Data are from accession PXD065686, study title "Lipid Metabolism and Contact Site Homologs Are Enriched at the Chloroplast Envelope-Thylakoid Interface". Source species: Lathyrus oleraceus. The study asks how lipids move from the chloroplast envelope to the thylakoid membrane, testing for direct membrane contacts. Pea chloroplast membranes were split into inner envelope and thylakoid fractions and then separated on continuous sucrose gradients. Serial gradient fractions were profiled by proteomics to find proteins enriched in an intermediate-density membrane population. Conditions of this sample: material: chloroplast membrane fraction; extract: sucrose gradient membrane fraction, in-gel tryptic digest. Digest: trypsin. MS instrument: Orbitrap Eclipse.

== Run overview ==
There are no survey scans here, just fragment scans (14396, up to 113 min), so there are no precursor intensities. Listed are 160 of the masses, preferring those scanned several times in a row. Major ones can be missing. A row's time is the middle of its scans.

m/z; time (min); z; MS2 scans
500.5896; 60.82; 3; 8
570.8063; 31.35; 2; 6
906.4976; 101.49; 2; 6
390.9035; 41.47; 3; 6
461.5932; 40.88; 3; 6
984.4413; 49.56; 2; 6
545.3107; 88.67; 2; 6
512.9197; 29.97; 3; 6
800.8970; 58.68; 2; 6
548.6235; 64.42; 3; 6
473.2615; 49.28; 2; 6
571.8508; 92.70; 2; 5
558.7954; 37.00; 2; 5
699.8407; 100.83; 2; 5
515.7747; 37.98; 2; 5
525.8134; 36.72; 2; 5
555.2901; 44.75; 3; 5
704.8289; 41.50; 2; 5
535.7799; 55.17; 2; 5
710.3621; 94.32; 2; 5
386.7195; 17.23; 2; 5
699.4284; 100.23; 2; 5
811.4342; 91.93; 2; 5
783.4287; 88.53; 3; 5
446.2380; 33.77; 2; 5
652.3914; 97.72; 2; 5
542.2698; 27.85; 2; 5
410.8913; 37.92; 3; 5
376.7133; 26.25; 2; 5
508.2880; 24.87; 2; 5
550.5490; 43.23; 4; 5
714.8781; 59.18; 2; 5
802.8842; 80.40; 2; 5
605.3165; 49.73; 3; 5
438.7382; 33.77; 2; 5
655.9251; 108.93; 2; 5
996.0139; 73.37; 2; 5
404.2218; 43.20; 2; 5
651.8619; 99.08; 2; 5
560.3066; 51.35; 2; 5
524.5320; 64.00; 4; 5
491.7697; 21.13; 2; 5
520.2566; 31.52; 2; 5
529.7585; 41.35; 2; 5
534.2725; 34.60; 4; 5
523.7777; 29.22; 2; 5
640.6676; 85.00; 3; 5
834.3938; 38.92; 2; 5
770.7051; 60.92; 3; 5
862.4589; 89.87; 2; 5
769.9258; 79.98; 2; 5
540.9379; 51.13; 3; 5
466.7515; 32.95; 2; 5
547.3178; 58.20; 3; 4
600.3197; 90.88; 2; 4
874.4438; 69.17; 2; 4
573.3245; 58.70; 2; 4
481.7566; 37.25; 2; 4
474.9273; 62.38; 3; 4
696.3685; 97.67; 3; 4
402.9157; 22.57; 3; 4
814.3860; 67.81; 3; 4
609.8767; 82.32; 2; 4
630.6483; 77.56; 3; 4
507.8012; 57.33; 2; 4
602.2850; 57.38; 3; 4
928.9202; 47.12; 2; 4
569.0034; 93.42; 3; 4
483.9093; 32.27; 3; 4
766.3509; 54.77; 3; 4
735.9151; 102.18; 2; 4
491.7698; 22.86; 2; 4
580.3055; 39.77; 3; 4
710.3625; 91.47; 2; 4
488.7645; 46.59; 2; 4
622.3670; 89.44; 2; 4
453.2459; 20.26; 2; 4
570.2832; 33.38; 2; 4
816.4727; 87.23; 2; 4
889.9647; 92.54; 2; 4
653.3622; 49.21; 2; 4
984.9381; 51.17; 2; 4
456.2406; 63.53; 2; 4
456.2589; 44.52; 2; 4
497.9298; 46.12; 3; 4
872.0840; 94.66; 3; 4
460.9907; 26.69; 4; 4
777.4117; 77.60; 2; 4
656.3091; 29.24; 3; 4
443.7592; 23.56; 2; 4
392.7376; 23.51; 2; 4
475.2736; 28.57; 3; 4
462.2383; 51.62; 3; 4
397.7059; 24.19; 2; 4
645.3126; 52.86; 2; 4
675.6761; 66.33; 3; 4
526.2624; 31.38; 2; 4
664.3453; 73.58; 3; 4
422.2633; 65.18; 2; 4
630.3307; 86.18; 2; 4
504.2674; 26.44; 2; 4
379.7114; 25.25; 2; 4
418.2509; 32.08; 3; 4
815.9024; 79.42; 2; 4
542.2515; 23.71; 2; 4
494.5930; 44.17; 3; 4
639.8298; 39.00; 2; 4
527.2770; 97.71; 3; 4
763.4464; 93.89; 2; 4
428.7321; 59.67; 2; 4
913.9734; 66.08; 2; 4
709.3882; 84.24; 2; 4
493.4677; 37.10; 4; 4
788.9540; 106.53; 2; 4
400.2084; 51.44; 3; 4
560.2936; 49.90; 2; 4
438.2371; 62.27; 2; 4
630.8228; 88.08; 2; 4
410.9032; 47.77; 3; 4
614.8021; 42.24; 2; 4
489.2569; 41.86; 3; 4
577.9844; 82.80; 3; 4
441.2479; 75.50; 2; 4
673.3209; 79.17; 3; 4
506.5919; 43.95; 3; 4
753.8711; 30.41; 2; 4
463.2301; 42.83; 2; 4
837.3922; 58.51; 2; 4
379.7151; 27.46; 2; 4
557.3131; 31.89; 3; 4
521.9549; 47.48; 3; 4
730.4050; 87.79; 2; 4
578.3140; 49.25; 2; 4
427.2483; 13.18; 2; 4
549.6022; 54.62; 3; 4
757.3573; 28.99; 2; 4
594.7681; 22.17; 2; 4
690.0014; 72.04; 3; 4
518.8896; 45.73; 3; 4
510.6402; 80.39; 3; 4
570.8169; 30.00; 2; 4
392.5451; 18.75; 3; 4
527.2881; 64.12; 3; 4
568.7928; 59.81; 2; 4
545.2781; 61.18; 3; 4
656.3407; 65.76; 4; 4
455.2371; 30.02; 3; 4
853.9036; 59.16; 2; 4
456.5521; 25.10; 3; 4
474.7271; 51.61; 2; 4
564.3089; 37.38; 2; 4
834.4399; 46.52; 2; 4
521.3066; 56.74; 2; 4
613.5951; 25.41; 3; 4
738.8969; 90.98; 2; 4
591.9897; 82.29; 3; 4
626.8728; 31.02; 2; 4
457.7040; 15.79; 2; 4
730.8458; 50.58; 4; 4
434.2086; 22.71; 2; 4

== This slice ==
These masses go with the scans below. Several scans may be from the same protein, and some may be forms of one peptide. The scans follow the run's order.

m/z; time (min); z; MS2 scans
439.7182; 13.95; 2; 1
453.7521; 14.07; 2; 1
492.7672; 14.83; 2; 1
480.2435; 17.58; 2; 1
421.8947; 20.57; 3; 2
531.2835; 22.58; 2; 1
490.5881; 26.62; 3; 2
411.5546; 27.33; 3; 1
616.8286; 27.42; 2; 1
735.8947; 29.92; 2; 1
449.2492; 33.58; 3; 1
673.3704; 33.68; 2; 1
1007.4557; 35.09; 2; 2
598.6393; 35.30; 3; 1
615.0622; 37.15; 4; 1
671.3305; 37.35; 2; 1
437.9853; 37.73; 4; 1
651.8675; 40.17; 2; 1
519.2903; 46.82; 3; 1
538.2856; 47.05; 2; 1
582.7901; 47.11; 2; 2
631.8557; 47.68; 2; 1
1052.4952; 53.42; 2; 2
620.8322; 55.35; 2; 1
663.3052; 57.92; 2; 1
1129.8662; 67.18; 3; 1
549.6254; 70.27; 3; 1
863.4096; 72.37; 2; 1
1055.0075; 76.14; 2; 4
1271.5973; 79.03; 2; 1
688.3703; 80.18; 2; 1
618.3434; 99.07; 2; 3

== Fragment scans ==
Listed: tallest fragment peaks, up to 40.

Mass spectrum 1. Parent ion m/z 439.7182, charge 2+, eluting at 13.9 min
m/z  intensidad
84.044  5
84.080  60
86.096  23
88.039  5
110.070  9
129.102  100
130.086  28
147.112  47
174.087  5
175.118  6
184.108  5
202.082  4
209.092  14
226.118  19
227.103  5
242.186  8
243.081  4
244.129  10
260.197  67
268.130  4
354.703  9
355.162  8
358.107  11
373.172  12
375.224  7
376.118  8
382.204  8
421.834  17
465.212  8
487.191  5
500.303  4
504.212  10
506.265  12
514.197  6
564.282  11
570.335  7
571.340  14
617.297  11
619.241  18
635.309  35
Potential peptides:
* DKEMDLK | 0.99
From: Chaperone protein ClpC, chloroplastic (P35100)
Matched peaks: 84.044 E-H2O immonium | 84.080 K-NH3 immonium | 86.096 L/I immonium | 88.039 a1 | 129.102 y1-H2O | 130.086 y1-NH3 | 147.112 y1 | 226.118 b2-H2O | 227.103 b2-NH3 | 242.186 y2-H2O | 244.129 b2 | 260.197 y2 | 355.162 b3-H2O | 358.107 int(EMD-H2O) | 373.172 b3 | 375.224 y3 | 376.118 int(EMD) | 382.204 y6++ | 487.191 b4-NH3 | 504.212 b4 | 506.265 y4 | 617.297 y5-H2O | 619.241 b5 | 635.309 y5

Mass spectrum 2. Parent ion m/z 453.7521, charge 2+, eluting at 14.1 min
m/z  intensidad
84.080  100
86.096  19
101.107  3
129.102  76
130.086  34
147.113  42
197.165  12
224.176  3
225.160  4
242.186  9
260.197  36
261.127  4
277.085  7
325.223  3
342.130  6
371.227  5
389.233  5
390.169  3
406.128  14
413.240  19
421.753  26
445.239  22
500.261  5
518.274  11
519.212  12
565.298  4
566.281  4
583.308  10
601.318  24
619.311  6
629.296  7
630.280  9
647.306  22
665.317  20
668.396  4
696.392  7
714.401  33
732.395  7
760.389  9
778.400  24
Potential peptides:
* KLM[+15.9949]EEIK | 0.99
From: Chaperone protein ClpC, chloroplastic (P35100)
Matched peaks: 84.080 K-NH3 immonium | 86.096 L/I immonium | 101.107 a1 | 129.102 y1-H2O | 130.086 y1-NH3 | 147.113 y1 | 224.176 b2-H2O | 225.160 b2-NH3 | 242.186 b2 | 260.197 y2 | 261.127 int(LM[+15.9949]) | 277.085 int(M[+15.9949]E) | 325.223 b3-CH4SO | 371.227 y3-H2O | 390.169 int(LM[+15.9949]E) | 406.128 int(M[+15.9949]EE) | 421.753 precursor-CH4SO++ | 445.239 precursor-NH3++ | 519.212 int(LM[+15.9949]EE) | 583.308 b5-CH4SO | 601.318 y5-CH4SO | 619.311 a5 | 629.296 b5-H2O | 630.280 b5-NH3 | 647.306 b5 | 665.317 y5 | 696.392 b6-CH4SO | 714.401 y6-CH4SO | 732.395 a6 | 760.389 b6 | 778.400 y6

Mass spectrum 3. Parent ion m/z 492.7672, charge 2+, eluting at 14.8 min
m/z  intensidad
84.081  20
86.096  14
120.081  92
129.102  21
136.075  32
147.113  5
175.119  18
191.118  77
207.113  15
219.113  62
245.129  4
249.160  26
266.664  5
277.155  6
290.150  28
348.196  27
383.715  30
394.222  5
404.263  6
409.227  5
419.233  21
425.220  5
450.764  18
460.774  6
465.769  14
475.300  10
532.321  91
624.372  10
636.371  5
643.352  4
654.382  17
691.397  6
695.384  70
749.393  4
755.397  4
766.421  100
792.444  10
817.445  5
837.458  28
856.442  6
Potential peptides:
* FAAYGATKR | 0.99
From: chlorophyll(ide) b reductase (KIW84_044602, A0A9D5AQL5)
Matched peaks: 84.081 K-NH3 immonium | 120.081 F immonium | 136.075 Y immonium | 175.119 y1 | 191.118 a2 | 219.113 b2 | 266.664 y5++ | 290.150 b3 | 348.196 y6++ | 383.715 y7++ | 404.263 y3 | 419.233 y8++ | 475.300 y4 | 532.321 y5 | 695.384 y6 | 749.393 y7-NH3 | 766.421 y7 | 837.458 y8

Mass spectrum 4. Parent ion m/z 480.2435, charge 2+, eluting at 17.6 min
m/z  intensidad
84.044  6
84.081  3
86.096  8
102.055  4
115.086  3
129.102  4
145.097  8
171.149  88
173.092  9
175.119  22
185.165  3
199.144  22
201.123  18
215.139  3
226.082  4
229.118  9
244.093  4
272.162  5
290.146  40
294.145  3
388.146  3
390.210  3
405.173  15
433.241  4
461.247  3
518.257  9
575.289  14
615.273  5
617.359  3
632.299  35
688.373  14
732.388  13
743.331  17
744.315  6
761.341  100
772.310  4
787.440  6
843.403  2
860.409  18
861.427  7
Potential peptides:
* VVENIDDR | 0.99
From: Sedoheptulose-1,7-bisphosphatase, chloroplastic (KIW84_053711, A0A9D4WVP7)
Matched peaks: 84.044 E-H2O immonium | 86.096 L/I immonium | 102.055 E immonium | 171.149 a2 | 175.119 y1 | 199.144 b2 | 226.082 int(EN-H2O) | 244.093 int(EN) | 290.146 y2 | 388.146 y3-NH3 | 405.173 y3 | 518.257 y4 | 615.273 y5-NH3 | 632.299 y5 | 743.331 y6-H2O | 744.315 y6-NH3 | 761.341 y6 | 860.409 y7
Probably mixed in: VEDALNATK/2 at m/z 480.75, with 229.118 b2 | 433.241 y4 | 617.359 y6 | 732.388 y7 | 861.427 y8

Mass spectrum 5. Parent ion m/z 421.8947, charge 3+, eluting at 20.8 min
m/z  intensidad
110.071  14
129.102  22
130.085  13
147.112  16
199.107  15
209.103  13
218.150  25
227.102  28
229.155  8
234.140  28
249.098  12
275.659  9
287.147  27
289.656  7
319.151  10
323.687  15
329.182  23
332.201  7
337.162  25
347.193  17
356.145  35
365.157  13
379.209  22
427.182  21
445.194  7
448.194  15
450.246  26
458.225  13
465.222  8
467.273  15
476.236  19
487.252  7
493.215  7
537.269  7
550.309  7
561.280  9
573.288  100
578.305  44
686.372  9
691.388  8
Potential peptides:
* LQHAQLPEEAK | 0.99
From: Chaperone protein ClpC, chloroplastic (P35100)
Matched peaks: 110.071 H immonium | 129.102 y1-H2O | 130.085 y1-NH3 | 147.112 y1 | 199.107 int(PE-CO) | 209.103 int(HA) | 218.150 y2 | 227.102 int(PE) | 287.147 y5++ | 289.656 b5++ | 329.182 y3-H2O | 337.162 int(QHA) | 347.193 y3 | 356.145 int(PEE) | 379.209 b3 | 427.182 int(PEEA) | 450.246 b4 | 458.225 y4-H2O | 465.222 int(QHAQ) | 476.236 y4 | 550.309 a5 | 561.280 b5-NH3 | 573.288 y5 | 578.305 b5 | 686.372 y6 | 691.388 b6

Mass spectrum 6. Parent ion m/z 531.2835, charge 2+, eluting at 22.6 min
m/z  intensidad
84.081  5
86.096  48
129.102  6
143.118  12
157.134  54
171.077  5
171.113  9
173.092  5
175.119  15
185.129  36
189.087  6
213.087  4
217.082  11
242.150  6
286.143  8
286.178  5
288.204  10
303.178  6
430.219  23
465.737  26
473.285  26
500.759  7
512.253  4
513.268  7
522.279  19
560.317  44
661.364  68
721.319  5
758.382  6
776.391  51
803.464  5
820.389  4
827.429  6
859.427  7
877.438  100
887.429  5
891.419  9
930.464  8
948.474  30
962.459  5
Potential peptides:
* LATDTSGLQR | 0.99
From: Protease Do-like 5 (KIW84_015113, A0A9D5BPN0)
Matched peaks: 86.096 L/I immonium | 143.118 int(GL-CO) | 157.134 a2 | 171.077 int(TS-H2O) | 171.113 int(GL) | 173.092 int(AT) | 175.119 y1 | 185.129 b2 | 189.087 int(TS) | 217.082 int(TD) | 242.150 int(LQ) | 286.178 b3 | 303.178 y2 | 430.219 y8-H2O++ | 465.737 y9-H2O++ | 473.285 y4 | 522.279 precursor-H2O++ | 560.317 y5 | 661.364 y6 | 758.382 y7-H2O | 776.391 y7 | 859.427 y8-H2O | 877.438 y8 | 930.464 y9-H2O | 948.474 y9

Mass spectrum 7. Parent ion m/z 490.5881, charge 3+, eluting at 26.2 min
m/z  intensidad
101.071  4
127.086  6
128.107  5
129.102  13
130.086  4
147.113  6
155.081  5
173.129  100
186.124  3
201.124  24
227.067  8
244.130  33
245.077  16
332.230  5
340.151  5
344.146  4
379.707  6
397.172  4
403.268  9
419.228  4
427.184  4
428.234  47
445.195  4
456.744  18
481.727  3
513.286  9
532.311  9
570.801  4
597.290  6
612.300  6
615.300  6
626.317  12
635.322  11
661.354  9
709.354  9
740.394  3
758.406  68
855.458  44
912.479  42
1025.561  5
Potential peptides:
* TVEDLGPPEEAGKK | 0.99
From: PsbP domain-containing protein 1 (KIW84_030677, A0A9D5AUA0)
Matched peaks: 127.086 int(GP-CO) | 129.102 y1-H2O | 130.086 y1-NH3 | 147.113 y1 | 155.081 int(GP) | 173.129 a2 | 186.124 int(GK) | 201.124 b2 | 227.067 int(ED-H2O) | 245.077 int(ED) | 332.230 y3 | 344.146 int(VED) | 379.707 y7++ | 403.268 y4 | 419.228 y8-H2O++ | 427.184 b4-H2O | 428.234 y8++ | 445.195 b4 | 456.744 y9++ | 513.286 y10++ | 532.311 y5 | 570.801 y11++ | 597.290 b6-H2O | 612.300 int(PEEAGK) | 615.300 b6 | 626.317 y12-H2O++ | 635.322 y12++ | 661.354 y6 | 740.394 y7-H2O | 758.406 y7 | 855.458 y8 | 912.479 y9 | 1025.561 y10

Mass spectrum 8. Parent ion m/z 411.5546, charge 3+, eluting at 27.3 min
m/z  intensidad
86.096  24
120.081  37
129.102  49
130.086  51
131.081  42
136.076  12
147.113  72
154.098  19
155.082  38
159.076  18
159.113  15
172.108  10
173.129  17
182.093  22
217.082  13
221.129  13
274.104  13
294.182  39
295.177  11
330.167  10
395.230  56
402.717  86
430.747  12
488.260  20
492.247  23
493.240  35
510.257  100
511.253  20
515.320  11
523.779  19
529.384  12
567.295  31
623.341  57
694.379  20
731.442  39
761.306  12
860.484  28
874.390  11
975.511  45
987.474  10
Potential peptides:
* VSADESDRLLK | 0.99
From: Chaperone protein ClpC, chloroplastic (P35100)
Matched peaks: 86.096 L/I immonium | 129.102 y1-H2O | 130.086 y1-NH3 | 147.113 y1 | 159.113 a2 | 274.104 int(SAD) | 430.747 y7++ | 488.260 y8++ | 523.779 y9++ | 529.384 y4 | 567.295 y10++ | 731.442 y6 | 860.484 y7 | 975.511 y8
Probably mixed in: QALDTFK/2 at m/z 411.72, with 294.182 y2 | 395.230 y3 | 510.257 y4 | 623.341 y5 | 694.379 y6

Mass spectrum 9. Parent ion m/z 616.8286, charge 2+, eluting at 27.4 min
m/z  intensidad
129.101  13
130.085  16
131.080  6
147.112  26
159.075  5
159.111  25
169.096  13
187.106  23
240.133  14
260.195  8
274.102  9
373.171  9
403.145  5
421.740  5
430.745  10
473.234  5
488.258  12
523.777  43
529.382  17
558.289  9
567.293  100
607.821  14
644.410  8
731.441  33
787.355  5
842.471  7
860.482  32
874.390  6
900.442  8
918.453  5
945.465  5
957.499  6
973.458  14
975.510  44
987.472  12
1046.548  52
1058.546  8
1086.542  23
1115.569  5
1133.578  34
The same neutral mass as scan 8, in a different charge state and at about the same time. The peaks in common include that scan's y4, y6, y7, y7++, y8, y8++, y9++ and y10++.
Potential peptides:
* VSADESDRLLK | 0.99
From: Chaperone protein ClpC, chloroplastic (P35100)
Matched peaks: 129.101 y1-H2O | 130.085 y1-NH3 | 131.080 int(SA-CO) | 147.112 y1 | 159.075 int(SA) | 159.111 a2 | 169.096 b2-H2O | 187.106 b2 | 240.133 b3-H2O | 260.195 y2 | 274.102 int(SAD) | 373.171 b4 | 403.145 int(SADE) | 421.740 y7-H2O++ | 430.745 y7++ | 488.258 y8++ | 523.777 y9++ | 529.382 y4 | 558.289 y10-H2O++ | 567.293 y10++ | 607.821 precursor-H2O++ | 644.410 y5 | 731.441 y6 | 842.471 y7-H2O | 860.482 y7 | 945.465 a9 | 957.499 y8-H2O | 973.458 b9 | 975.510 y8 | 1046.548 y9 | 1058.546 a10 | 1086.542 b10 | 1115.569 y10-H2O | 1133.578 y10

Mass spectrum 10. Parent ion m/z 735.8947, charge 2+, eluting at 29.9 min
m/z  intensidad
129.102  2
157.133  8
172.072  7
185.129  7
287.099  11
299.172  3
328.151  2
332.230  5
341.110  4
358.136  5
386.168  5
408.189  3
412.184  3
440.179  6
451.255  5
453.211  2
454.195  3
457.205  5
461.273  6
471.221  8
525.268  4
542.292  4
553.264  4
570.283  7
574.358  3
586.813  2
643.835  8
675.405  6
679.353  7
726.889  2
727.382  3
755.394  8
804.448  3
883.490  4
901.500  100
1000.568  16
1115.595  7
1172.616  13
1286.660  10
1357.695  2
Potential peptides:
* IANGDVPETIEGKK | 0.99
From: Chaperone protein ClpC, chloroplastic (P35100)
Matched peaks: 129.102 y1-H2O | 157.133 a2 | 172.072 int(NG) | 185.129 b2 | 287.099 int(NGD) | 299.172 b3 | 328.151 int(PET) | 332.230 y3 | 358.136 int(ANGD) | 386.168 int(NGDV) | 451.255 y8++ | 453.211 b5-H2O | 454.195 b5-NH3 | 461.273 y4 | 471.221 b5 | 553.264 b6-NH3 | 574.358 y5 | 586.813 y11++ | 643.835 y12++ | 675.405 y6 | 679.353 y13++ | 726.889 precursor-H2O++ | 727.382 precursor-NH3++ | 804.448 y7 | 883.490 y8-H2O | 901.500 y8 | 1000.568 y9 | 1115.595 y10 | 1172.616 y11 | 1286.660 y12 | 1357.695 y13

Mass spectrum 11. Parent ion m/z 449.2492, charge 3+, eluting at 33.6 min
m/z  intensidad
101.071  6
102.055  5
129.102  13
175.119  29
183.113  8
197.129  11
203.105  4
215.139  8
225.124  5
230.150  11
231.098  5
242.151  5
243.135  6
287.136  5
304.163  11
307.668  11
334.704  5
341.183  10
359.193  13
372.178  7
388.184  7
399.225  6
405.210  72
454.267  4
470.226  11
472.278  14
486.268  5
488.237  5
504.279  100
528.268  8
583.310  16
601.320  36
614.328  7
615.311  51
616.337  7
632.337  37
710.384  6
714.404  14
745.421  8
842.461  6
Potential peptides:
* TKEIELQVTER | 0.99
From: Chaperone protein ClpC, chloroplastic (P35100)
Matched peaks: 101.071 Q immonium | 102.055 E immonium | 175.119 y1 | 215.139 int(EI-CO) | 225.124 int(EI-H2O) | 230.150 b2 | 231.098 int(TE) | 242.151 int(LQ) | 243.135 int(EI) | 287.136 y2-NH3 | 304.163 y2 | 307.668 y5-H2O++ | 341.183 b3-H2O | 359.193 b3 | 372.178 int(EIE) | 388.184 y3-NH3 | 405.210 y3 | 454.267 b4-H2O | 472.278 b4 | 486.268 y4-H2O | 504.279 y4 | 583.310 b5-H2O | 601.320 b5 | 614.328 y5-H2O | 615.311 y5-NH3 | 632.337 y5 | 714.404 b6 | 745.421 y6 | 842.461 b7

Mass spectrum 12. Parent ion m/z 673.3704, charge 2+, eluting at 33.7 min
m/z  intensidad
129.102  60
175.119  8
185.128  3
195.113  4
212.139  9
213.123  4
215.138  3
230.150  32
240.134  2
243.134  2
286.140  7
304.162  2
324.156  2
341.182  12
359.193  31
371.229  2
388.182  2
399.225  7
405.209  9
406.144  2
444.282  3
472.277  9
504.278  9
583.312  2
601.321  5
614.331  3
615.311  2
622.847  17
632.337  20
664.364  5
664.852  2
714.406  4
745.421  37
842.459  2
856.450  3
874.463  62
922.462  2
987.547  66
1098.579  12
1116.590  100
Same neutral mass as scan 11, at another charge and at about the same time. Recurring here: that scan's b6, b7, y1, y2, y3, y4, y5 and y6.
Potential peptides:
* TKEIELQVTER | 0.99
From: Chaperone protein ClpC, chloroplastic (P35100)
Matched peaks: 175.119 y1 | 212.139 b2-H2O | 213.123 b2-NH3 | 215.138 int(EI-CO) | 230.150 b2 | 243.134 int(EI) | 304.162 y2 | 341.182 b3-H2O | 359.193 b3 | 371.229 int(KEI) | 388.182 y3-NH3 | 405.209 y3 | 444.282 a4 | 472.277 b4 | 504.278 y4 | 583.312 b5-H2O | 601.321 b5 | 614.331 y5-H2O | 615.311 y5-NH3 | 622.847 y10++ | 632.337 y5 | 664.364 precursor-H2O++ | 664.852 precursor-NH3++ | 714.406 b6 | 745.421 y6 | 842.459 b7 | 856.450 y7-H2O | 874.463 y7 | 987.547 y8 | 1098.579 y9-H2O | 1116.590 y9

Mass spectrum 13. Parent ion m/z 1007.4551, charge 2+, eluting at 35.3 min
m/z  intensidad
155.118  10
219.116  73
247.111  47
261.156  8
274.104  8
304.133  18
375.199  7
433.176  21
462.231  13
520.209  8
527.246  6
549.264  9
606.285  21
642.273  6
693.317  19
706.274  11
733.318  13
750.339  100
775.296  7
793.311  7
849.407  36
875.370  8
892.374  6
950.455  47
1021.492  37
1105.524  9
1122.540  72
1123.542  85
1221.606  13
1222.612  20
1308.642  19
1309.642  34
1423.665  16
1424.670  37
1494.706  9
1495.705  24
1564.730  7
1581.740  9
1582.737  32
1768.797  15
Potential peptides:
* M[+15.9949]VGESADSVTATVGSGSSNNK | 0.99
From: Chaperone protein ClpC, chloroplastic (P35100)
Matched peaks: 219.116 a2 | 247.111 b2 | 261.156 y2 | 274.104 int(GES) | 304.133 b3 | 375.199 y3 | 433.176 b4 | 462.231 y4 | 520.209 b5 | 527.246 b6-CH4SO | 549.264 y5 | 606.285 y6 | 642.273 b7-CH4SO | 693.317 y7 | 706.274 b7 | 733.318 y8-NH3 | 750.339 y8 | 775.296 b8-H2O | 793.311 b8 | 849.407 y9 | 892.374 b9 | 950.455 y10 | 1021.492 y11 | 1105.524 y12-NH3 | 1122.540 y12 | 1123.542 y12 isotope | 1221.606 y13 | 1308.642 y14 | 1423.665 y15 | 1494.706 y16 | 1581.740 y17

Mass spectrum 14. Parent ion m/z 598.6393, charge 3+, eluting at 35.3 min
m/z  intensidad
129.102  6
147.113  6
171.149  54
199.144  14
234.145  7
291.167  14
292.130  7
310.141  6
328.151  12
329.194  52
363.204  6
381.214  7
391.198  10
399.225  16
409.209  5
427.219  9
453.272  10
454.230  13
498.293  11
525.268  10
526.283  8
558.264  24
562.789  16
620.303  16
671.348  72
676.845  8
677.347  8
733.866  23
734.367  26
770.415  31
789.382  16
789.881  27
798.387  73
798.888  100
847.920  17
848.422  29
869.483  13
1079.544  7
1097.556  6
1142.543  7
Potential peptides:
* VVENIDDRTQVAYGSK | 0.99
From: Sedoheptulose-1,7-bisphosphatase, chloroplastic (KIW84_053711, A0A9D4WVP7)
Matched peaks: 129.102 y1-H2O | 147.113 y1 | 171.149 a2 | 199.144 b2 | 234.145 y2 | 291.167 y3 | 292.130 int(AYG) | 391.198 int(VAYG) | 454.230 y4 | 525.268 y5 | 562.789 y10++ | 620.303 y11++ | 676.845 y12++ | 677.347 y12++ isotope | 733.866 y13++ | 734.367 y13++ isotope | 789.382 y14-H2O++ | 789.881 y14-NH3++ | 798.387 y14++ | 798.888 y14++ isotope | 847.920 y15++ | 848.422 y15++ isotope

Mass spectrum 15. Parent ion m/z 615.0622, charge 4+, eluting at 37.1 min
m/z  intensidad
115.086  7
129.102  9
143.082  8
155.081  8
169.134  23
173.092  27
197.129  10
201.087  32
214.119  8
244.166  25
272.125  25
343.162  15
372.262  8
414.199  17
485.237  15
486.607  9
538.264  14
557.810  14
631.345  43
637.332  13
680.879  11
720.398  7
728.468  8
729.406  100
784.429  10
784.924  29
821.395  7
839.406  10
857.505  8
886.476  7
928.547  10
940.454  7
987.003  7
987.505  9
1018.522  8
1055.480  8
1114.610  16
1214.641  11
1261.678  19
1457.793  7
Potential peptides:
* AEAAAASDGQQPVFGEAEVEKKPK | 0.99
From: ADP,ATP carrier protein (KIW84_077087, A0A9D4W1I7)
Matched peaks: 115.086 int(AA-CO) | 129.102 y1-H2O | 143.082 int(AA) | 169.134 int(PV-CO) | 173.092 a2 | 197.129 int(PV) | 201.087 b2 | 214.119 int(AAA) | 244.166 y2 | 272.125 b3 | 343.162 b4 | 372.262 y3 | 414.199 b5 | 485.237 b6 | 486.607 y13+++ | 557.810 y10++ | 631.345 y11++ | 680.879 y12++ | 720.398 y13-H2O++ | 728.468 y6 | 729.406 y13++ | 784.429 y14-H2O++ | 784.924 y14-NH3++ | 857.505 y7 | 928.547 y8 | 987.003 y18++ | 987.505 y18++ isotope | 1114.610 y10 | 1261.678 y11 | 1457.793 y13

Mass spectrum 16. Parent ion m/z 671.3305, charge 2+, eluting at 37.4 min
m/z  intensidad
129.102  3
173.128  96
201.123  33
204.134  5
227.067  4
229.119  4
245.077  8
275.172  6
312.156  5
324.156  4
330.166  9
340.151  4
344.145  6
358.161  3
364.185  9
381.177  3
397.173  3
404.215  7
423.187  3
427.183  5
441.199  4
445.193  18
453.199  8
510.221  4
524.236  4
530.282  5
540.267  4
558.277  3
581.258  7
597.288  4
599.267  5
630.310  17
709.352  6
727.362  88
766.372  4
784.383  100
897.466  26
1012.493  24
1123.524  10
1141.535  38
Compared with scan 7, the neutral mass is about 128.10 Da lighter. The peaks in common include scan 7's b2 and b4. Moved by the same mass: that scan's y3 to 204.134 (y2 here), y4 to 275.172 (y3 here), y5 to 404.215 (y4 here), y7 to 630.310 (y6 here), y8 to 727.362 (y7 here).
Potential peptides:
* TVEDLGPPEEAGK | 0.99
From: PsbP domain-containing protein 1 (KIW84_030677, A0A9D5AUA0)
Matched peaks: 129.102 y1-H2O | 173.128 a2 | 201.123 b2 | 204.134 y2 | 227.067 int(ED-H2O) | 229.119 int(VE) | 245.077 int(ED) | 275.172 y3 | 312.156 b3-H2O | 324.156 int(PPE) | 330.166 b3 | 340.151 int(EDL-H2O) | 344.145 int(VED) | 358.161 int(EDL) | 364.185 y7++ | 381.177 int(GPPE) | 404.215 y4 | 427.183 b4-H2O | 445.193 b4 | 453.199 int(PPEE) | 524.236 int(PPEEA) | 530.282 a5 | 540.267 b5-H2O | 558.277 b5 | 581.258 int(PPEEAG) | 597.288 b6-H2O | 630.310 y6 | 709.352 y7-H2O | 727.362 y7 | 766.372 y8-H2O | 784.383 y8 | 897.466 y9 | 1012.493 y10 | 1123.524 y11-H2O | 1141.535 y11

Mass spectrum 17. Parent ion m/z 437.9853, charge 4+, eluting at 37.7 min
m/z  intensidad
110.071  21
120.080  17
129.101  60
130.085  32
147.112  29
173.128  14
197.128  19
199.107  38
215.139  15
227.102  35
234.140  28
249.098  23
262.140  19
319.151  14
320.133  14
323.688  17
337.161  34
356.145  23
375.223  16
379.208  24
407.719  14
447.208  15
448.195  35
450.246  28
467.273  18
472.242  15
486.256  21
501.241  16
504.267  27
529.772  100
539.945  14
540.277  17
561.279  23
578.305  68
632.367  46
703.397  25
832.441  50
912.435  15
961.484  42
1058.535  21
Relative to scan 5, this peptide measures about 485.25 Da heavier. Shared peaks include that scan's b3, b4, b5 and y1. Moved by the same mass, divided by the ion's charge: scan 5's y2 to 703.397 (y6 here), y3 to 832.441 (y7 here), y4 to 961.484 (y8 here), y5 to 1058.535 (y9 here), y5++ to 529.772 (y9++ here).
Potential peptides:
* LQHAQLPEEAKELDK | 0.99
From: Chaperone protein ClpC, chloroplastic (P35100)
Matched peaks: 110.071 H immonium | 129.101 y1-H2O | 130.085 y1-NH3 | 147.112 y1 | 199.107 int(PE-CO) | 227.102 int(PE) | 262.140 y2 | 337.161 int(QHA) | 356.145 int(PEE) | 375.223 y3 | 379.208 b3 | 407.719 y7-H2O++ | 450.246 b4 | 472.242 y8-H2O++ | 486.256 y4-H2O | 504.267 y4 | 529.772 y9++ | 561.279 b5-NH3 | 578.305 b5 | 632.367 y5 | 703.397 y6 | 832.441 y7 | 961.484 y8 | 1058.535 y9

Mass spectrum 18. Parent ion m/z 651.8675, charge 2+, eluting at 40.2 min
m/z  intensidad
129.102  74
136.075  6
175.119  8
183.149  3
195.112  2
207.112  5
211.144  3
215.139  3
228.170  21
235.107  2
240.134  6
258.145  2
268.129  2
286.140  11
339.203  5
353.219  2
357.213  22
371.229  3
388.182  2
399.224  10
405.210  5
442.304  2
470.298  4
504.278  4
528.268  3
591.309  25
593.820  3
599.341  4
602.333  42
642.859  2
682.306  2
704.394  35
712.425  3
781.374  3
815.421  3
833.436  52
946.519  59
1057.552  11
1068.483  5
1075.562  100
Potential peptides:
* VKEIELSVTER | 0.99
From: a variant or close relative of Chaperone protein ClpC, chloroplastic (P35100)
Matched peaks: 175.119 y1 | 211.144 b2-NH3 | 228.170 b2 | 240.134 int(KE-H2O) | 258.145 int(KE) | 339.203 b3-H2O | 353.219 int(KEI-H2O) | 357.213 b3 | 371.229 int(KEI) | 388.182 y3-NH3 | 405.210 y3 | 442.304 a4 | 470.298 b4 | 504.278 y4 | 591.309 y5 | 593.820 y10-NH3++ | 599.341 b5 | 602.333 y10++ | 642.859 precursor-H2O++ | 704.394 y6 | 712.425 b6 | 815.421 y7-H2O | 833.436 y7 | 946.519 y8 | 1057.552 y9-H2O | 1075.562 y9

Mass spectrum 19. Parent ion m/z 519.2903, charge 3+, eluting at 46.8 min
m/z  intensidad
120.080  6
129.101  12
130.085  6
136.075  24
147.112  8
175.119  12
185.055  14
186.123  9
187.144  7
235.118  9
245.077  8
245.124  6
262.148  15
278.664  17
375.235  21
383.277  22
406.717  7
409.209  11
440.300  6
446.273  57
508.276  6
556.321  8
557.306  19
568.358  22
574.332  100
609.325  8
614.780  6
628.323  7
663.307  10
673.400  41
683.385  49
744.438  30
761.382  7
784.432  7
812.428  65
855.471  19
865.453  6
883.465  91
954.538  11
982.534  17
Potential peptides:
* RIIGQDEAVQAISR | 0.99
From: Chaperone protein ClpC, chloroplastic (P35100)
Matched peaks: 175.119 y1 | 245.077 int(DE) | 245.124 y2-NH3 | 278.664 y5-H2O++ | 375.235 y3 | 383.277 b3 | 406.717 b7++ | 440.300 b4 | 446.273 y4 | 556.321 y5-H2O | 557.306 y5-NH3 | 568.358 b5 | 574.332 y5 | 673.400 y6 | 683.385 b6 | 744.438 y7 | 784.432 a7 | 812.428 b7 | 855.471 y8-H2O | 865.453 b8-H2O | 883.465 b8 | 954.538 a9 | 982.534 b9

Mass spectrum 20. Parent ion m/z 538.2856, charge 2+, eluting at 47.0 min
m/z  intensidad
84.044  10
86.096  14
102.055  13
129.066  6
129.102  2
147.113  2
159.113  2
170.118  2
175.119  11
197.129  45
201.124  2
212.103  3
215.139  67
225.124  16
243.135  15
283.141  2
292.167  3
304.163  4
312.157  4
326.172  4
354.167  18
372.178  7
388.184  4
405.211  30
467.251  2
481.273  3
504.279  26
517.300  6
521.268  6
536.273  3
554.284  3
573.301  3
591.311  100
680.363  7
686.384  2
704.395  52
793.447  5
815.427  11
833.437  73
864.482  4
Relative to scan 18, the neutral mass is about 227.16 Da lighter. Recurring here: that scan's y1, y3, y4, y5, y6 and y7. Moved by the same mass: that scan's b4 to 243.135 (b2 here), b5 to 372.178 (b3 here).
Potential peptides:
* EIELSVTER | 0.99
From: a variant or close relative of Chaperone protein ClpC, chloroplastic (P35100)
Matched peaks: 84.044 E-H2O immonium | 86.096 L/I immonium | 102.055 a1 | 175.119 y1 | 201.124 int(LS) | 215.139 a2 | 225.124 b2-H2O | 243.135 b2 | 304.163 y2 | 354.167 b3-H2O | 372.178 b3 | 388.184 y3-NH3 | 405.211 y3 | 467.251 b4-H2O | 504.279 y4 | 554.284 b5-H2O | 573.301 y5-H2O | 591.311 y5 | 686.384 y6-H2O | 704.395 y6 | 815.427 y7-H2O | 833.437 y7
Probably mixed in: NPALYGELAK/2 at m/z 538.29, with 147.113 y1 | 212.103 b2 | 283.141 b3 | 517.300 y5 | 680.363 y6 | 793.447 y7 | 864.482 y8

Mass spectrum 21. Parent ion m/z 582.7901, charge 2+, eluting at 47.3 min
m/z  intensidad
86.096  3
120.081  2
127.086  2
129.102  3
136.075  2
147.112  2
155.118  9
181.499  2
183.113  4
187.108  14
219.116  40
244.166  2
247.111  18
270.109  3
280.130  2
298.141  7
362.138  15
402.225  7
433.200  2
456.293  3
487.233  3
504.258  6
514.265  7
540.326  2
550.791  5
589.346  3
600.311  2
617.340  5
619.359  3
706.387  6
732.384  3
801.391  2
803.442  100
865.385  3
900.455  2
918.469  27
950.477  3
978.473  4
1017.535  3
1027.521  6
Potential peptides:
* M[+15.9949]VDPSYRIPA | 0.99
From: Plastid-lipid-associated protein 4 (KIW84_015819, A0A9D5BRU4)
Matched peaks: 86.096 L/I immonium | 136.075 Y immonium | 183.113 b2-CH4SO | 187.108 y2 | 219.116 a2 | 247.111 b2 | 298.141 b3-CH4SO | 362.138 b3 | 402.225 y7++ | 433.200 b7++ | 456.293 y4 | 504.258 int(PSYR) | 550.791 precursor-CH4SO++ | 617.340 int(PSYRI) | 619.359 y5 | 706.387 y6 | 801.391 b7-CH4SO | 803.442 y7 | 865.385 b7 | 900.455 y8-H2O | 918.469 y8 | 950.477 a8 | 978.473 b8 | 1017.535 y9

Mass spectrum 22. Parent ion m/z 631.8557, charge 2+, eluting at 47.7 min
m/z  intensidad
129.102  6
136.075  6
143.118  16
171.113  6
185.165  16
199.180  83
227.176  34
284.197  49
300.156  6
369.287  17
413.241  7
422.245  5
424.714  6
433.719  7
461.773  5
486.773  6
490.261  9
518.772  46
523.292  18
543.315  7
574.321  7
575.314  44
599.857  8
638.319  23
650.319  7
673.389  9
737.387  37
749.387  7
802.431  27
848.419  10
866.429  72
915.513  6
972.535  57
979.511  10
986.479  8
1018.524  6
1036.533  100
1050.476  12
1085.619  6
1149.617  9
Potential peptides:
* ILGIEVDTM[+15.9949]KK | 0.99
From: ADP,ATP carrier protein (KIW84_077087, A0A9D4W1I7)
Matched peaks: 129.102 y1-H2O | 143.118 int(LG-CO) | 171.113 int(LG) | 199.180 a2 | 227.176 b2 | 284.197 b3 | 300.156 int(GIE) | 413.241 int(LGIE) | 422.245 y3 | 424.714 y7-H2O++ | 433.719 y7++ | 486.773 y9-CH4SO++ | 490.261 y8++ | 518.772 y9++ | 523.292 y4 | 543.315 y10-CH4SO++ | 574.321 y5-CH4SO | 575.314 y10++ | 599.857 precursor-CH4SO++ | 638.319 y5 | 673.389 y6-CH4SO | 737.387 y6 | 802.431 y7-CH4SO | 848.419 y7-H2O | 866.429 y7 | 915.513 y8-CH4SO | 972.535 y9-CH4SO | 979.511 y8 | 1018.524 y9-H2O | 1036.533 y9 | 1085.619 y10-CH4SO | 1149.617 y10

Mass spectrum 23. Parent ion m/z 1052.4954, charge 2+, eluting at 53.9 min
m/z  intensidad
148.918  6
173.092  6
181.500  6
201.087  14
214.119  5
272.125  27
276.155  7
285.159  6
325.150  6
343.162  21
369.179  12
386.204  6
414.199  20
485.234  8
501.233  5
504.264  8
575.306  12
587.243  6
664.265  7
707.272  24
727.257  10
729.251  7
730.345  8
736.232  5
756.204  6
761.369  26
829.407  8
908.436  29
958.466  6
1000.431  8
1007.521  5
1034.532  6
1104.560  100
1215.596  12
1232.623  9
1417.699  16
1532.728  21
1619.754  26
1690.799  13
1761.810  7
Against scan 15, this peptide measures about 353.24 Da lighter. Recurring here: scan 15's b2, b3, b4, b5 and b6. Shifted by that mass: scan 15's y7 to 504.264 (y4 here), y8 to 575.306 (y5 here), y10 to 761.369 (y7 here), y11 to 908.436 (y8 here), y13 to 1104.560 (y10 here).
Potential peptides:
* AEAAAASDGQQPVFGEAEVEK | 0.99
From: ADP,ATP carrier protein (KIW84_077087, A0A9D4W1I7)
Matched peaks: 173.092 a2 | 201.087 b2 | 214.119 int(AAA) | 272.125 b3 | 276.155 y2 | 285.159 int(AAAA) | 325.150 b4-H2O | 343.162 b4 | 386.204 a5 | 414.199 b5 | 485.234 b6 | 504.264 y4 | 575.306 y5 | 761.369 y7 | 908.436 y8 | 1000.431 b11 | 1007.521 y9 | 1104.560 y10 | 1215.596 y11-NH3 | 1232.623 y11 | 1417.699 y13 | 1532.728 y14 | 1619.754 y15 | 1690.799 y16 | 1761.810 y17

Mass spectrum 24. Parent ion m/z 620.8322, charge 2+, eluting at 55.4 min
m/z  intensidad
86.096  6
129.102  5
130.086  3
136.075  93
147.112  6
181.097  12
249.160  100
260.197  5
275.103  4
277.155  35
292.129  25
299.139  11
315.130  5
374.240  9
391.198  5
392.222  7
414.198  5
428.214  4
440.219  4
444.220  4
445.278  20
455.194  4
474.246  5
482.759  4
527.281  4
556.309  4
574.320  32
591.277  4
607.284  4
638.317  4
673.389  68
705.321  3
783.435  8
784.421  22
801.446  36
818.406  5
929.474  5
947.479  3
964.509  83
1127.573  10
Potential peptides:
* LYYQVEANIK | 0.99
From: PsbP domain-containing protein 1 (KIW84_030677, A0A9D5AUA0)
Matched peaks: 86.096 L/I immonium | 129.102 y1-H2O | 130.086 y1-NH3 | 136.075 Y immonium | 147.112 y1 | 249.160 a2 | 260.197 y2 | 277.155 b2 | 292.129 int(YQ) | 315.130 int(EAN) | 374.240 y3 | 391.198 int(YQV) | 392.222 y7-H2O++ | 414.198 int(VEAN) | 428.214 int(QVEA) | 440.219 b3 | 445.278 y4 | 455.194 int(YYQ) | 474.246 y8-NH3++ | 482.759 y8++ | 556.309 y5-H2O | 574.320 y5 | 673.389 y6 | 783.435 y7-H2O | 784.421 y7-NH3 | 801.446 y7 | 947.479 y8-NH3 | 964.509 y8 | 1127.573 y9

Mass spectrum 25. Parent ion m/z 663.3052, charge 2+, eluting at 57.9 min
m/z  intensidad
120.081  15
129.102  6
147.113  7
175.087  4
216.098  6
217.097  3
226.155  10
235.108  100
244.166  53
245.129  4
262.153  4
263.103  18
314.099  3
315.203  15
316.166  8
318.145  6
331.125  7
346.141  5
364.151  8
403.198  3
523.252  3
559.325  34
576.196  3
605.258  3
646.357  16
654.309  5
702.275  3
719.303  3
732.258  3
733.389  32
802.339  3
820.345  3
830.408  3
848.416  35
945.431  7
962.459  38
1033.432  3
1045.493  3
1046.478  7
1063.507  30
Potential peptides:
* DFTNDSSPFAPK | 0.99
From: K(+) efflux antiporter 2 (KIW84_033671, A0A9D4XWH9)
Matched peaks: 120.081 F immonium | 129.102 y1-H2O | 147.113 y1 | 216.098 int(TN) | 226.155 y2-H2O | 235.108 a2 | 244.166 y2 | 245.129 int(PF) | 263.103 b2 | 315.203 y3 | 316.166 int(PFA) | 331.125 int(TND) | 346.141 b3-H2O | 364.151 b3 | 403.198 int(SPFA) | 523.252 y10-H2O++ | 559.325 y5 | 576.196 b5-NH3 | 646.357 y6 | 733.389 y7 | 830.408 y8-H2O | 848.416 y8 | 945.431 y9-NH3 | 962.459 y9 | 1045.493 y10-H2O | 1046.478 y10-NH3 | 1063.507 y10

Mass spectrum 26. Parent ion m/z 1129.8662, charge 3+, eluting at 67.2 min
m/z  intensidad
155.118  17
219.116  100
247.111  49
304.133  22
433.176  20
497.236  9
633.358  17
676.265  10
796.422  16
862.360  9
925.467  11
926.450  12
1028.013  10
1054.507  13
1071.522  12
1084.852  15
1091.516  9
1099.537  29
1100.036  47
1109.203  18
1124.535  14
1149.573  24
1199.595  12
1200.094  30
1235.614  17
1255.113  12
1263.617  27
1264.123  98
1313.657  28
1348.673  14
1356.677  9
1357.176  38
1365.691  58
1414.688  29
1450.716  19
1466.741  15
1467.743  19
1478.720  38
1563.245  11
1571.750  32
Potential peptides:
* M[+15.9949]VGEGADSVGATVGSGSSNNKTPTLEEYGTNLTK | 0.90
From: a variant or close relative of Chaperone protein ClpC, chloroplastic (P35100)
Matched peaks: 219.116 a2 | 247.111 b2 | 304.133 b3 | 433.176 b4 | 497.236 b6-CH4SO | 633.358 y6 | 676.265 b7 | 796.422 y7 | 862.360 b9 | 925.467 y8 | 1054.507 y9 | 1099.537 y21++ | 1100.036 y21++ isotope | 1149.573 y10-H2O | 1199.595 y23++ | 1200.094 y23++ isotope | 1255.113 y25-NH3++ | 1263.617 y25++ | 1348.673 y12-NH3 | 1356.677 y27++ | 1365.691 y12 | 1466.741 y13 | 1467.743 y13 isotope

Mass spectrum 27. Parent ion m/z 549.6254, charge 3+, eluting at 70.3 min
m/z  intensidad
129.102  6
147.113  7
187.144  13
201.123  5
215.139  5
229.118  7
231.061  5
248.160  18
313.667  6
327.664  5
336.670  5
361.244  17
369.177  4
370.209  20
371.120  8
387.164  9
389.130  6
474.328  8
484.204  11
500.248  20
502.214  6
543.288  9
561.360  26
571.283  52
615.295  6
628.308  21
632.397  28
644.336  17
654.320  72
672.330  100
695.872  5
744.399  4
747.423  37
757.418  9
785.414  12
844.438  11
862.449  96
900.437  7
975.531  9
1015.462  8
Potential peptides:
* DRDLATIDDASLLTK | 0.99
From: K(+) efflux antiporter 2 (KIW84_033671, A0A9D4XWH9)
Matched peaks: 129.102 y1-H2O | 147.113 y1 | 187.144 int(TI-CO) | 201.123 int(SL) | 215.139 int(TI) | 229.118 int(DL) | 231.061 int(DD) | 248.160 y2 | 327.664 b6-H2O++ | 336.670 b6++ | 361.244 y3 | 387.164 b3 | 389.130 int(DDAS) | 474.328 y4 | 500.248 b4 | 543.288 a5 | 561.360 y5 | 571.283 b5 | 632.397 y6 | 644.336 a6 | 654.320 b6-H2O | 672.330 b6 | 747.423 y7 | 757.418 y14-H2O++ | 785.414 b7 | 844.438 y8-H2O | 862.449 y8 | 900.437 b8 | 975.531 y9 | 1015.462 b9

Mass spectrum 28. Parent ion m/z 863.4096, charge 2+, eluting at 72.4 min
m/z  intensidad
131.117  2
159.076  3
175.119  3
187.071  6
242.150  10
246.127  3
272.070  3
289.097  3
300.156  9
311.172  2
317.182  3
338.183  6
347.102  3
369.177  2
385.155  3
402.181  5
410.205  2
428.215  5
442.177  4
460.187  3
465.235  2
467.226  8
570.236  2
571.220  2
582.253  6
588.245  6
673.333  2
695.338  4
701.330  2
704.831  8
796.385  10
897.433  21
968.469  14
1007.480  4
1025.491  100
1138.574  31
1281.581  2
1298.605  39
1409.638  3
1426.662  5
Potential peptides:
* GELQC[+57.0215]IGATTLDEYR | 0.99
From: Chaperone protein ClpC, chloroplastic (P35100)
Matched peaks: 159.076 a2 | 175.119 y1 | 187.071 b2 | 242.150 int(LQ) | 289.097 int(QC[+57.0215]) | 300.156 b3 | 338.183 y2 | 402.181 int(LQC[+57.0215]) | 410.205 b4-H2O | 428.215 b4 | 467.226 y3 | 570.236 b5-H2O | 571.220 b5-NH3 | 582.253 y4 | 588.245 b5 | 673.333 a6 | 695.338 y5 | 701.330 b6 | 704.831 y12-H2O++ | 796.385 y6 | 897.433 y7 | 968.469 y8 | 1007.480 y9-H2O | 1025.491 y9 | 1138.574 y10 | 1281.581 y11-NH3 | 1298.605 y11 | 1409.638 y12-NH3 | 1426.662 y12

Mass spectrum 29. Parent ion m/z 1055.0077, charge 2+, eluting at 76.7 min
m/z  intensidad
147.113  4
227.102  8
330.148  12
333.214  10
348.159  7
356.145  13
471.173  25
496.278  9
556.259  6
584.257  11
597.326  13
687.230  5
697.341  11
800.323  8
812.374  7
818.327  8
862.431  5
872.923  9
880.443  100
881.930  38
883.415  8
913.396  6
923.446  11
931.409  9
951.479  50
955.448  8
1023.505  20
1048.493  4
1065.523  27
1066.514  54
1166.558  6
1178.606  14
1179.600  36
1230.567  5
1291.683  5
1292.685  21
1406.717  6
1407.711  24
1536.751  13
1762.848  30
Potential peptides:
* ISM[+15.9949]PEEDLLNAPGETYSVK | 0.99
From: Plastocyanin, chloroplastic (PETE, P16002)
Matched peaks: 147.113 y1 | 227.102 int(PE) | 330.148 b3-H2O | 333.214 y3 | 348.159 b3 | 356.145 int(PEE) | 471.173 int(PEED) | 496.278 y4 | 584.257 int(PEEDL) | 597.326 y5 | 697.341 int(PEEDLL) | 818.327 b7 | 862.431 y8-H2O | 872.923 y16-NH3++ | 880.443 y8 | 913.396 b8-H2O | 931.409 b8 | 951.479 y9 | 1048.493 y10-NH3 | 1065.523 y10 | 1178.606 y11 | 1291.683 y12 | 1406.717 y13

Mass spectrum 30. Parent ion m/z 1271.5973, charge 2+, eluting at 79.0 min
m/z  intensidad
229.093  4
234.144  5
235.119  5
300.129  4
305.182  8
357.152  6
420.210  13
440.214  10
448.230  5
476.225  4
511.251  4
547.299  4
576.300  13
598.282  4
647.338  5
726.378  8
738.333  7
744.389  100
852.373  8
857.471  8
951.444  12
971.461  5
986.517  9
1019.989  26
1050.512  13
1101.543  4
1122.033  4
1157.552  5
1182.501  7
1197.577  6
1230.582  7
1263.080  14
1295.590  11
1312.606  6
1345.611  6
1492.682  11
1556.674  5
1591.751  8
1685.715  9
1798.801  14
Potential peptides:
* NNAGFPHNVVFDEDEIPAGVDASK | 0.99
From: Plastocyanin, chloroplastic (PETE, P16002)
Matched peaks: 229.093 b2 | 234.144 y2 | 235.119 int(PH) | 300.129 b3 | 305.182 y3 | 357.152 b4 | 420.210 y4 | 440.214 int(PAGVD) | 448.230 int(PHNV) | 511.251 int(PAGVDA) | 547.299 int(PHNVV) | 576.300 y6 | 647.338 y7 | 726.378 y8-H2O | 738.333 b7 | 744.389 y8 | 852.373 b8 | 857.471 y9 | 951.444 b9 | 971.461 y18++ | 986.517 y10 | 1019.989 y19++ | 1050.512 b10 | 1101.543 y11 | 1122.033 y21++ | 1157.552 y22++ | 1197.577 b11 | 1230.582 y12 | 1263.080 precursor-NH3++ | 1295.590 b12-NH3 | 1312.606 b12 | 1345.611 y13 | 1492.682 y14 | 1556.674 b14 | 1591.751 y15 | 1685.715 b15 | 1798.801 b16

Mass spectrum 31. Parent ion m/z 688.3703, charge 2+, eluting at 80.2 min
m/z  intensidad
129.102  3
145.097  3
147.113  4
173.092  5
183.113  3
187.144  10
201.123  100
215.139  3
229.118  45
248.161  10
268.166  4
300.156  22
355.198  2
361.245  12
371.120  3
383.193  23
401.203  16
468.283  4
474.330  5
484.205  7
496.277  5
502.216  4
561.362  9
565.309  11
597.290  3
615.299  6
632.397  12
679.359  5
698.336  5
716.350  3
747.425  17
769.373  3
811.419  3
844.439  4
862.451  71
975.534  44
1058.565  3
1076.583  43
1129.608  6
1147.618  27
Relative to scan 27, the neutral mass is about 271.13 Da lighter. Shared peaks include scan 27's y2, y3, y4, y5, y6, y7, y8 and y9. Shifted by that mass: scan 27's b4 to 229.118 (b2 here), b5 to 300.156 (b3 here), b6 to 401.203 (b4 here).
Potential peptides:
* DLATIDDASLLTK | 0.99
From: K(+) efflux antiporter 2 (KIW84_033671, A0A9D4XWH9)
Matched peaks: 129.102 y1-H2O | 145.097 int(AT-CO) | 147.113 y1 | 173.092 int(AT) | 187.144 int(TI-CO) | 201.123 a2 | 215.139 int(TI) | 229.118 b2 | 248.161 y2 | 300.156 b3 | 361.245 y3 | 383.193 b4-H2O | 401.203 b4 | 474.330 y4 | 496.277 b5-H2O | 561.362 y5 | 565.309 y11-H2O++ | 632.397 y6 | 679.359 precursor-H2O++ | 747.425 y7 | 844.439 y8-H2O | 862.451 y8 | 975.534 y9 | 1058.565 y10-H2O | 1076.583 y10 | 1129.608 y11-H2O | 1147.618 y11

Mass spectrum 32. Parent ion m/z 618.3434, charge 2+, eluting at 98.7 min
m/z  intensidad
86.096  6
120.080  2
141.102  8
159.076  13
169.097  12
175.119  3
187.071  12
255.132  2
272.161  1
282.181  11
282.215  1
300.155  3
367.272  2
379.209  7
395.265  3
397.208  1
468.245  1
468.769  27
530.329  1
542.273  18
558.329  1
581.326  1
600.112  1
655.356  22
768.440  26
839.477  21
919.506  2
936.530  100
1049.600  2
Potential peptides:
* DALPALLYGFR | 0.99
From: Ubiquitin-like protease family profile domain-containing protein (KIW84_061068, A0A9D4W1D4)
Matched peaks: 86.096 L/I immonium | 120.080 F immonium | 141.102 int(PA-CO) | 159.076 a2 | 169.097 int(PA) | 175.119 y1 | 187.071 b2 | 272.161 a3 | 282.181 int(ALP) | 300.155 b3 | 379.209 y3 | 395.265 int(LPAL) | 397.208 b4 | 468.245 b5 | 468.769 y8++ | 542.273 y4 | 558.329 int(PALLY) | 581.326 b6 | 655.356 y5 | 768.440 y6 | 839.477 y7 | 919.506 y8-NH3 | 936.530 y8

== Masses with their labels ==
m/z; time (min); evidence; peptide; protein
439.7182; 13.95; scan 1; DKEMDLK; Chaperone protein ClpC, chloroplastic (P35100)
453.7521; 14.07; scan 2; KLM[+15.9949]EEIK; Chaperone protein ClpC, chloroplastic (P35100)
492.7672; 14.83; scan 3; FAAYGATKR; chlorophyll(ide) b reductase (A0A9D5AQL5)
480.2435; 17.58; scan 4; VVENIDDR; Sedoheptulose-1,7-bisphosphatase, chloroplastic (A0A9D4WVP7)
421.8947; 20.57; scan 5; LQHAQLPEEAK; Chaperone protein ClpC, chloroplastic (P35100)
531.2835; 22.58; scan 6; LATDTSGLQR; Protease Do-like 5 (A0A9D5BPN0)
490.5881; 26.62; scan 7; TVEDLGPPEEAGKK; PsbP domain-containing protein 1 (A0A9D5AUA0)
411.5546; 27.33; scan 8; VSADESDRLLK; Chaperone protein ClpC, chloroplastic (P35100)
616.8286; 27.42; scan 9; VSADESDRLLK; Chaperone protein ClpC, chloroplastic (P35100)
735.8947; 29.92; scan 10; IANGDVPETIEGKK; Chaperone protein ClpC, chloroplastic (P35100)
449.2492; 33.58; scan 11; TKEIELQVTER; Chaperone protein ClpC, chloroplastic (P35100)
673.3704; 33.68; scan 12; TKEIELQVTER; Chaperone protein ClpC, chloroplastic (P35100)
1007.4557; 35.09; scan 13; M[+15.9949]VGESADSVTATVGSGSSNNK; Chaperone protein ClpC, chloroplastic (P35100)
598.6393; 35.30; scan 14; VVENIDDRTQVAYGSK; Sedoheptulose-1,7-bisphosphatase, chloroplastic (A0A9D4WVP7)
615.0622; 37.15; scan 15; AEAAAASDGQQPVFGEAEVEKKPK; ADP,ATP carrier protein (A0A9D4W1I7)
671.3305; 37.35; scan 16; TVEDLGPPEEAGK; PsbP domain-containing protein 1 (A0A9D5AUA0)
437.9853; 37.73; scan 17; LQHAQLPEEAKELDK; Chaperone protein ClpC, chloroplastic (P35100)
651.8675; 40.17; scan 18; VKEIELSVTER; a variant or close relative of Chaperone protein ClpC, chloroplastic (P35100)
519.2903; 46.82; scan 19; RIIGQDEAVQAISR; Chaperone protein ClpC, chloroplastic (P35100)
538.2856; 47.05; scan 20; EIELSVTER; a variant or close relative of Chaperone protein ClpC, chloroplastic (P35100)
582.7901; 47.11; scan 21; M[+15.9949]VDPSYRIPA; Plastid-lipid-associated protein 4 (A0A9D5BRU4)
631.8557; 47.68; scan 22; ILGIEVDTM[+15.9949]KK; ADP,ATP carrier protein (A0A9D4W1I7)
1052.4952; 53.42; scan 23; AEAAAASDGQQPVFGEAEVEK; ADP,ATP carrier protein (A0A9D4W1I7)
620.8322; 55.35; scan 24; LYYQVEANIK; PsbP domain-containing protein 1 (A0A9D5AUA0)
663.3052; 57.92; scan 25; DFTNDSSPFAPK; K(+) efflux antiporter 2 (A0A9D4XWH9)
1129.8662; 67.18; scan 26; M[+15.9949]VGEGADSVGATVGSGSSNNKTPTLEEYGTNLTK; a variant or close relative of Chaperone protein ClpC, chloroplastic (P35100)
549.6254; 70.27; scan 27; DRDLATIDDASLLTK; K(+) efflux antiporter 2 (A0A9D4XWH9)
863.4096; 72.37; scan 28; GELQC[+57.0215]IGATTLDEYR; Chaperone protein ClpC, chloroplastic (P35100)
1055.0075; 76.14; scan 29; ISM[+15.9949]PEEDLLNAPGETYSVK; PETE
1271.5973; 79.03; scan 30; NNAGFPHNVVFDEDEIPAGVDASK; PETE
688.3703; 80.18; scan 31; DLATIDDASLLTK; K(+) efflux antiporter 2 (A0A9D4XWH9)
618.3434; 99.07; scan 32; DALPALLYGFR; Ubiquitin-like protease family profile domain-containing protein (A0A9D4W1D4)

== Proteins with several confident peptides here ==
- Scans 1, 2, 5, 8, 9, 10, 11, 12, 13, 17, 18, 19, 20, 26 and 28: 13 peptides of Chaperone protein ClpC, chloroplastic (P35100) or of its close relatives.
- Scans 4 and 14: 2 peptides of Sedoheptulose-1,7-bisphosphatase, chloroplastic (KIW84_053711, A0A9D4WVP7). These scans cover residues 346-361 of its 387 residues.
- Scans 7, 16 and 24: 3 peptides of PsbP domain-containing protein 1 (KIW84_030677, A0A9D5AUA0). These scans cover residues 124-137 and 172-181 of its 250 residues.
- Scans 15, 22 and 23: 3 peptides of ADP,ATP carrier protein (KIW84_077087, A0A9D4W1I7). These scans cover residues 75-109 of its 619 residues.
- Scans 25, 27 and 31: 3 peptides of K(+) efflux antiporter 2 (KIW84_033671, A0A9D4XWH9). These scans cover residues 409-423 and 463-474 of its 1199 residues.
- Scans 29 and 30: 2 peptides of Plastocyanin, chloroplastic (PETE, P16002). These scans cover residues 100-142 of its 168 residues.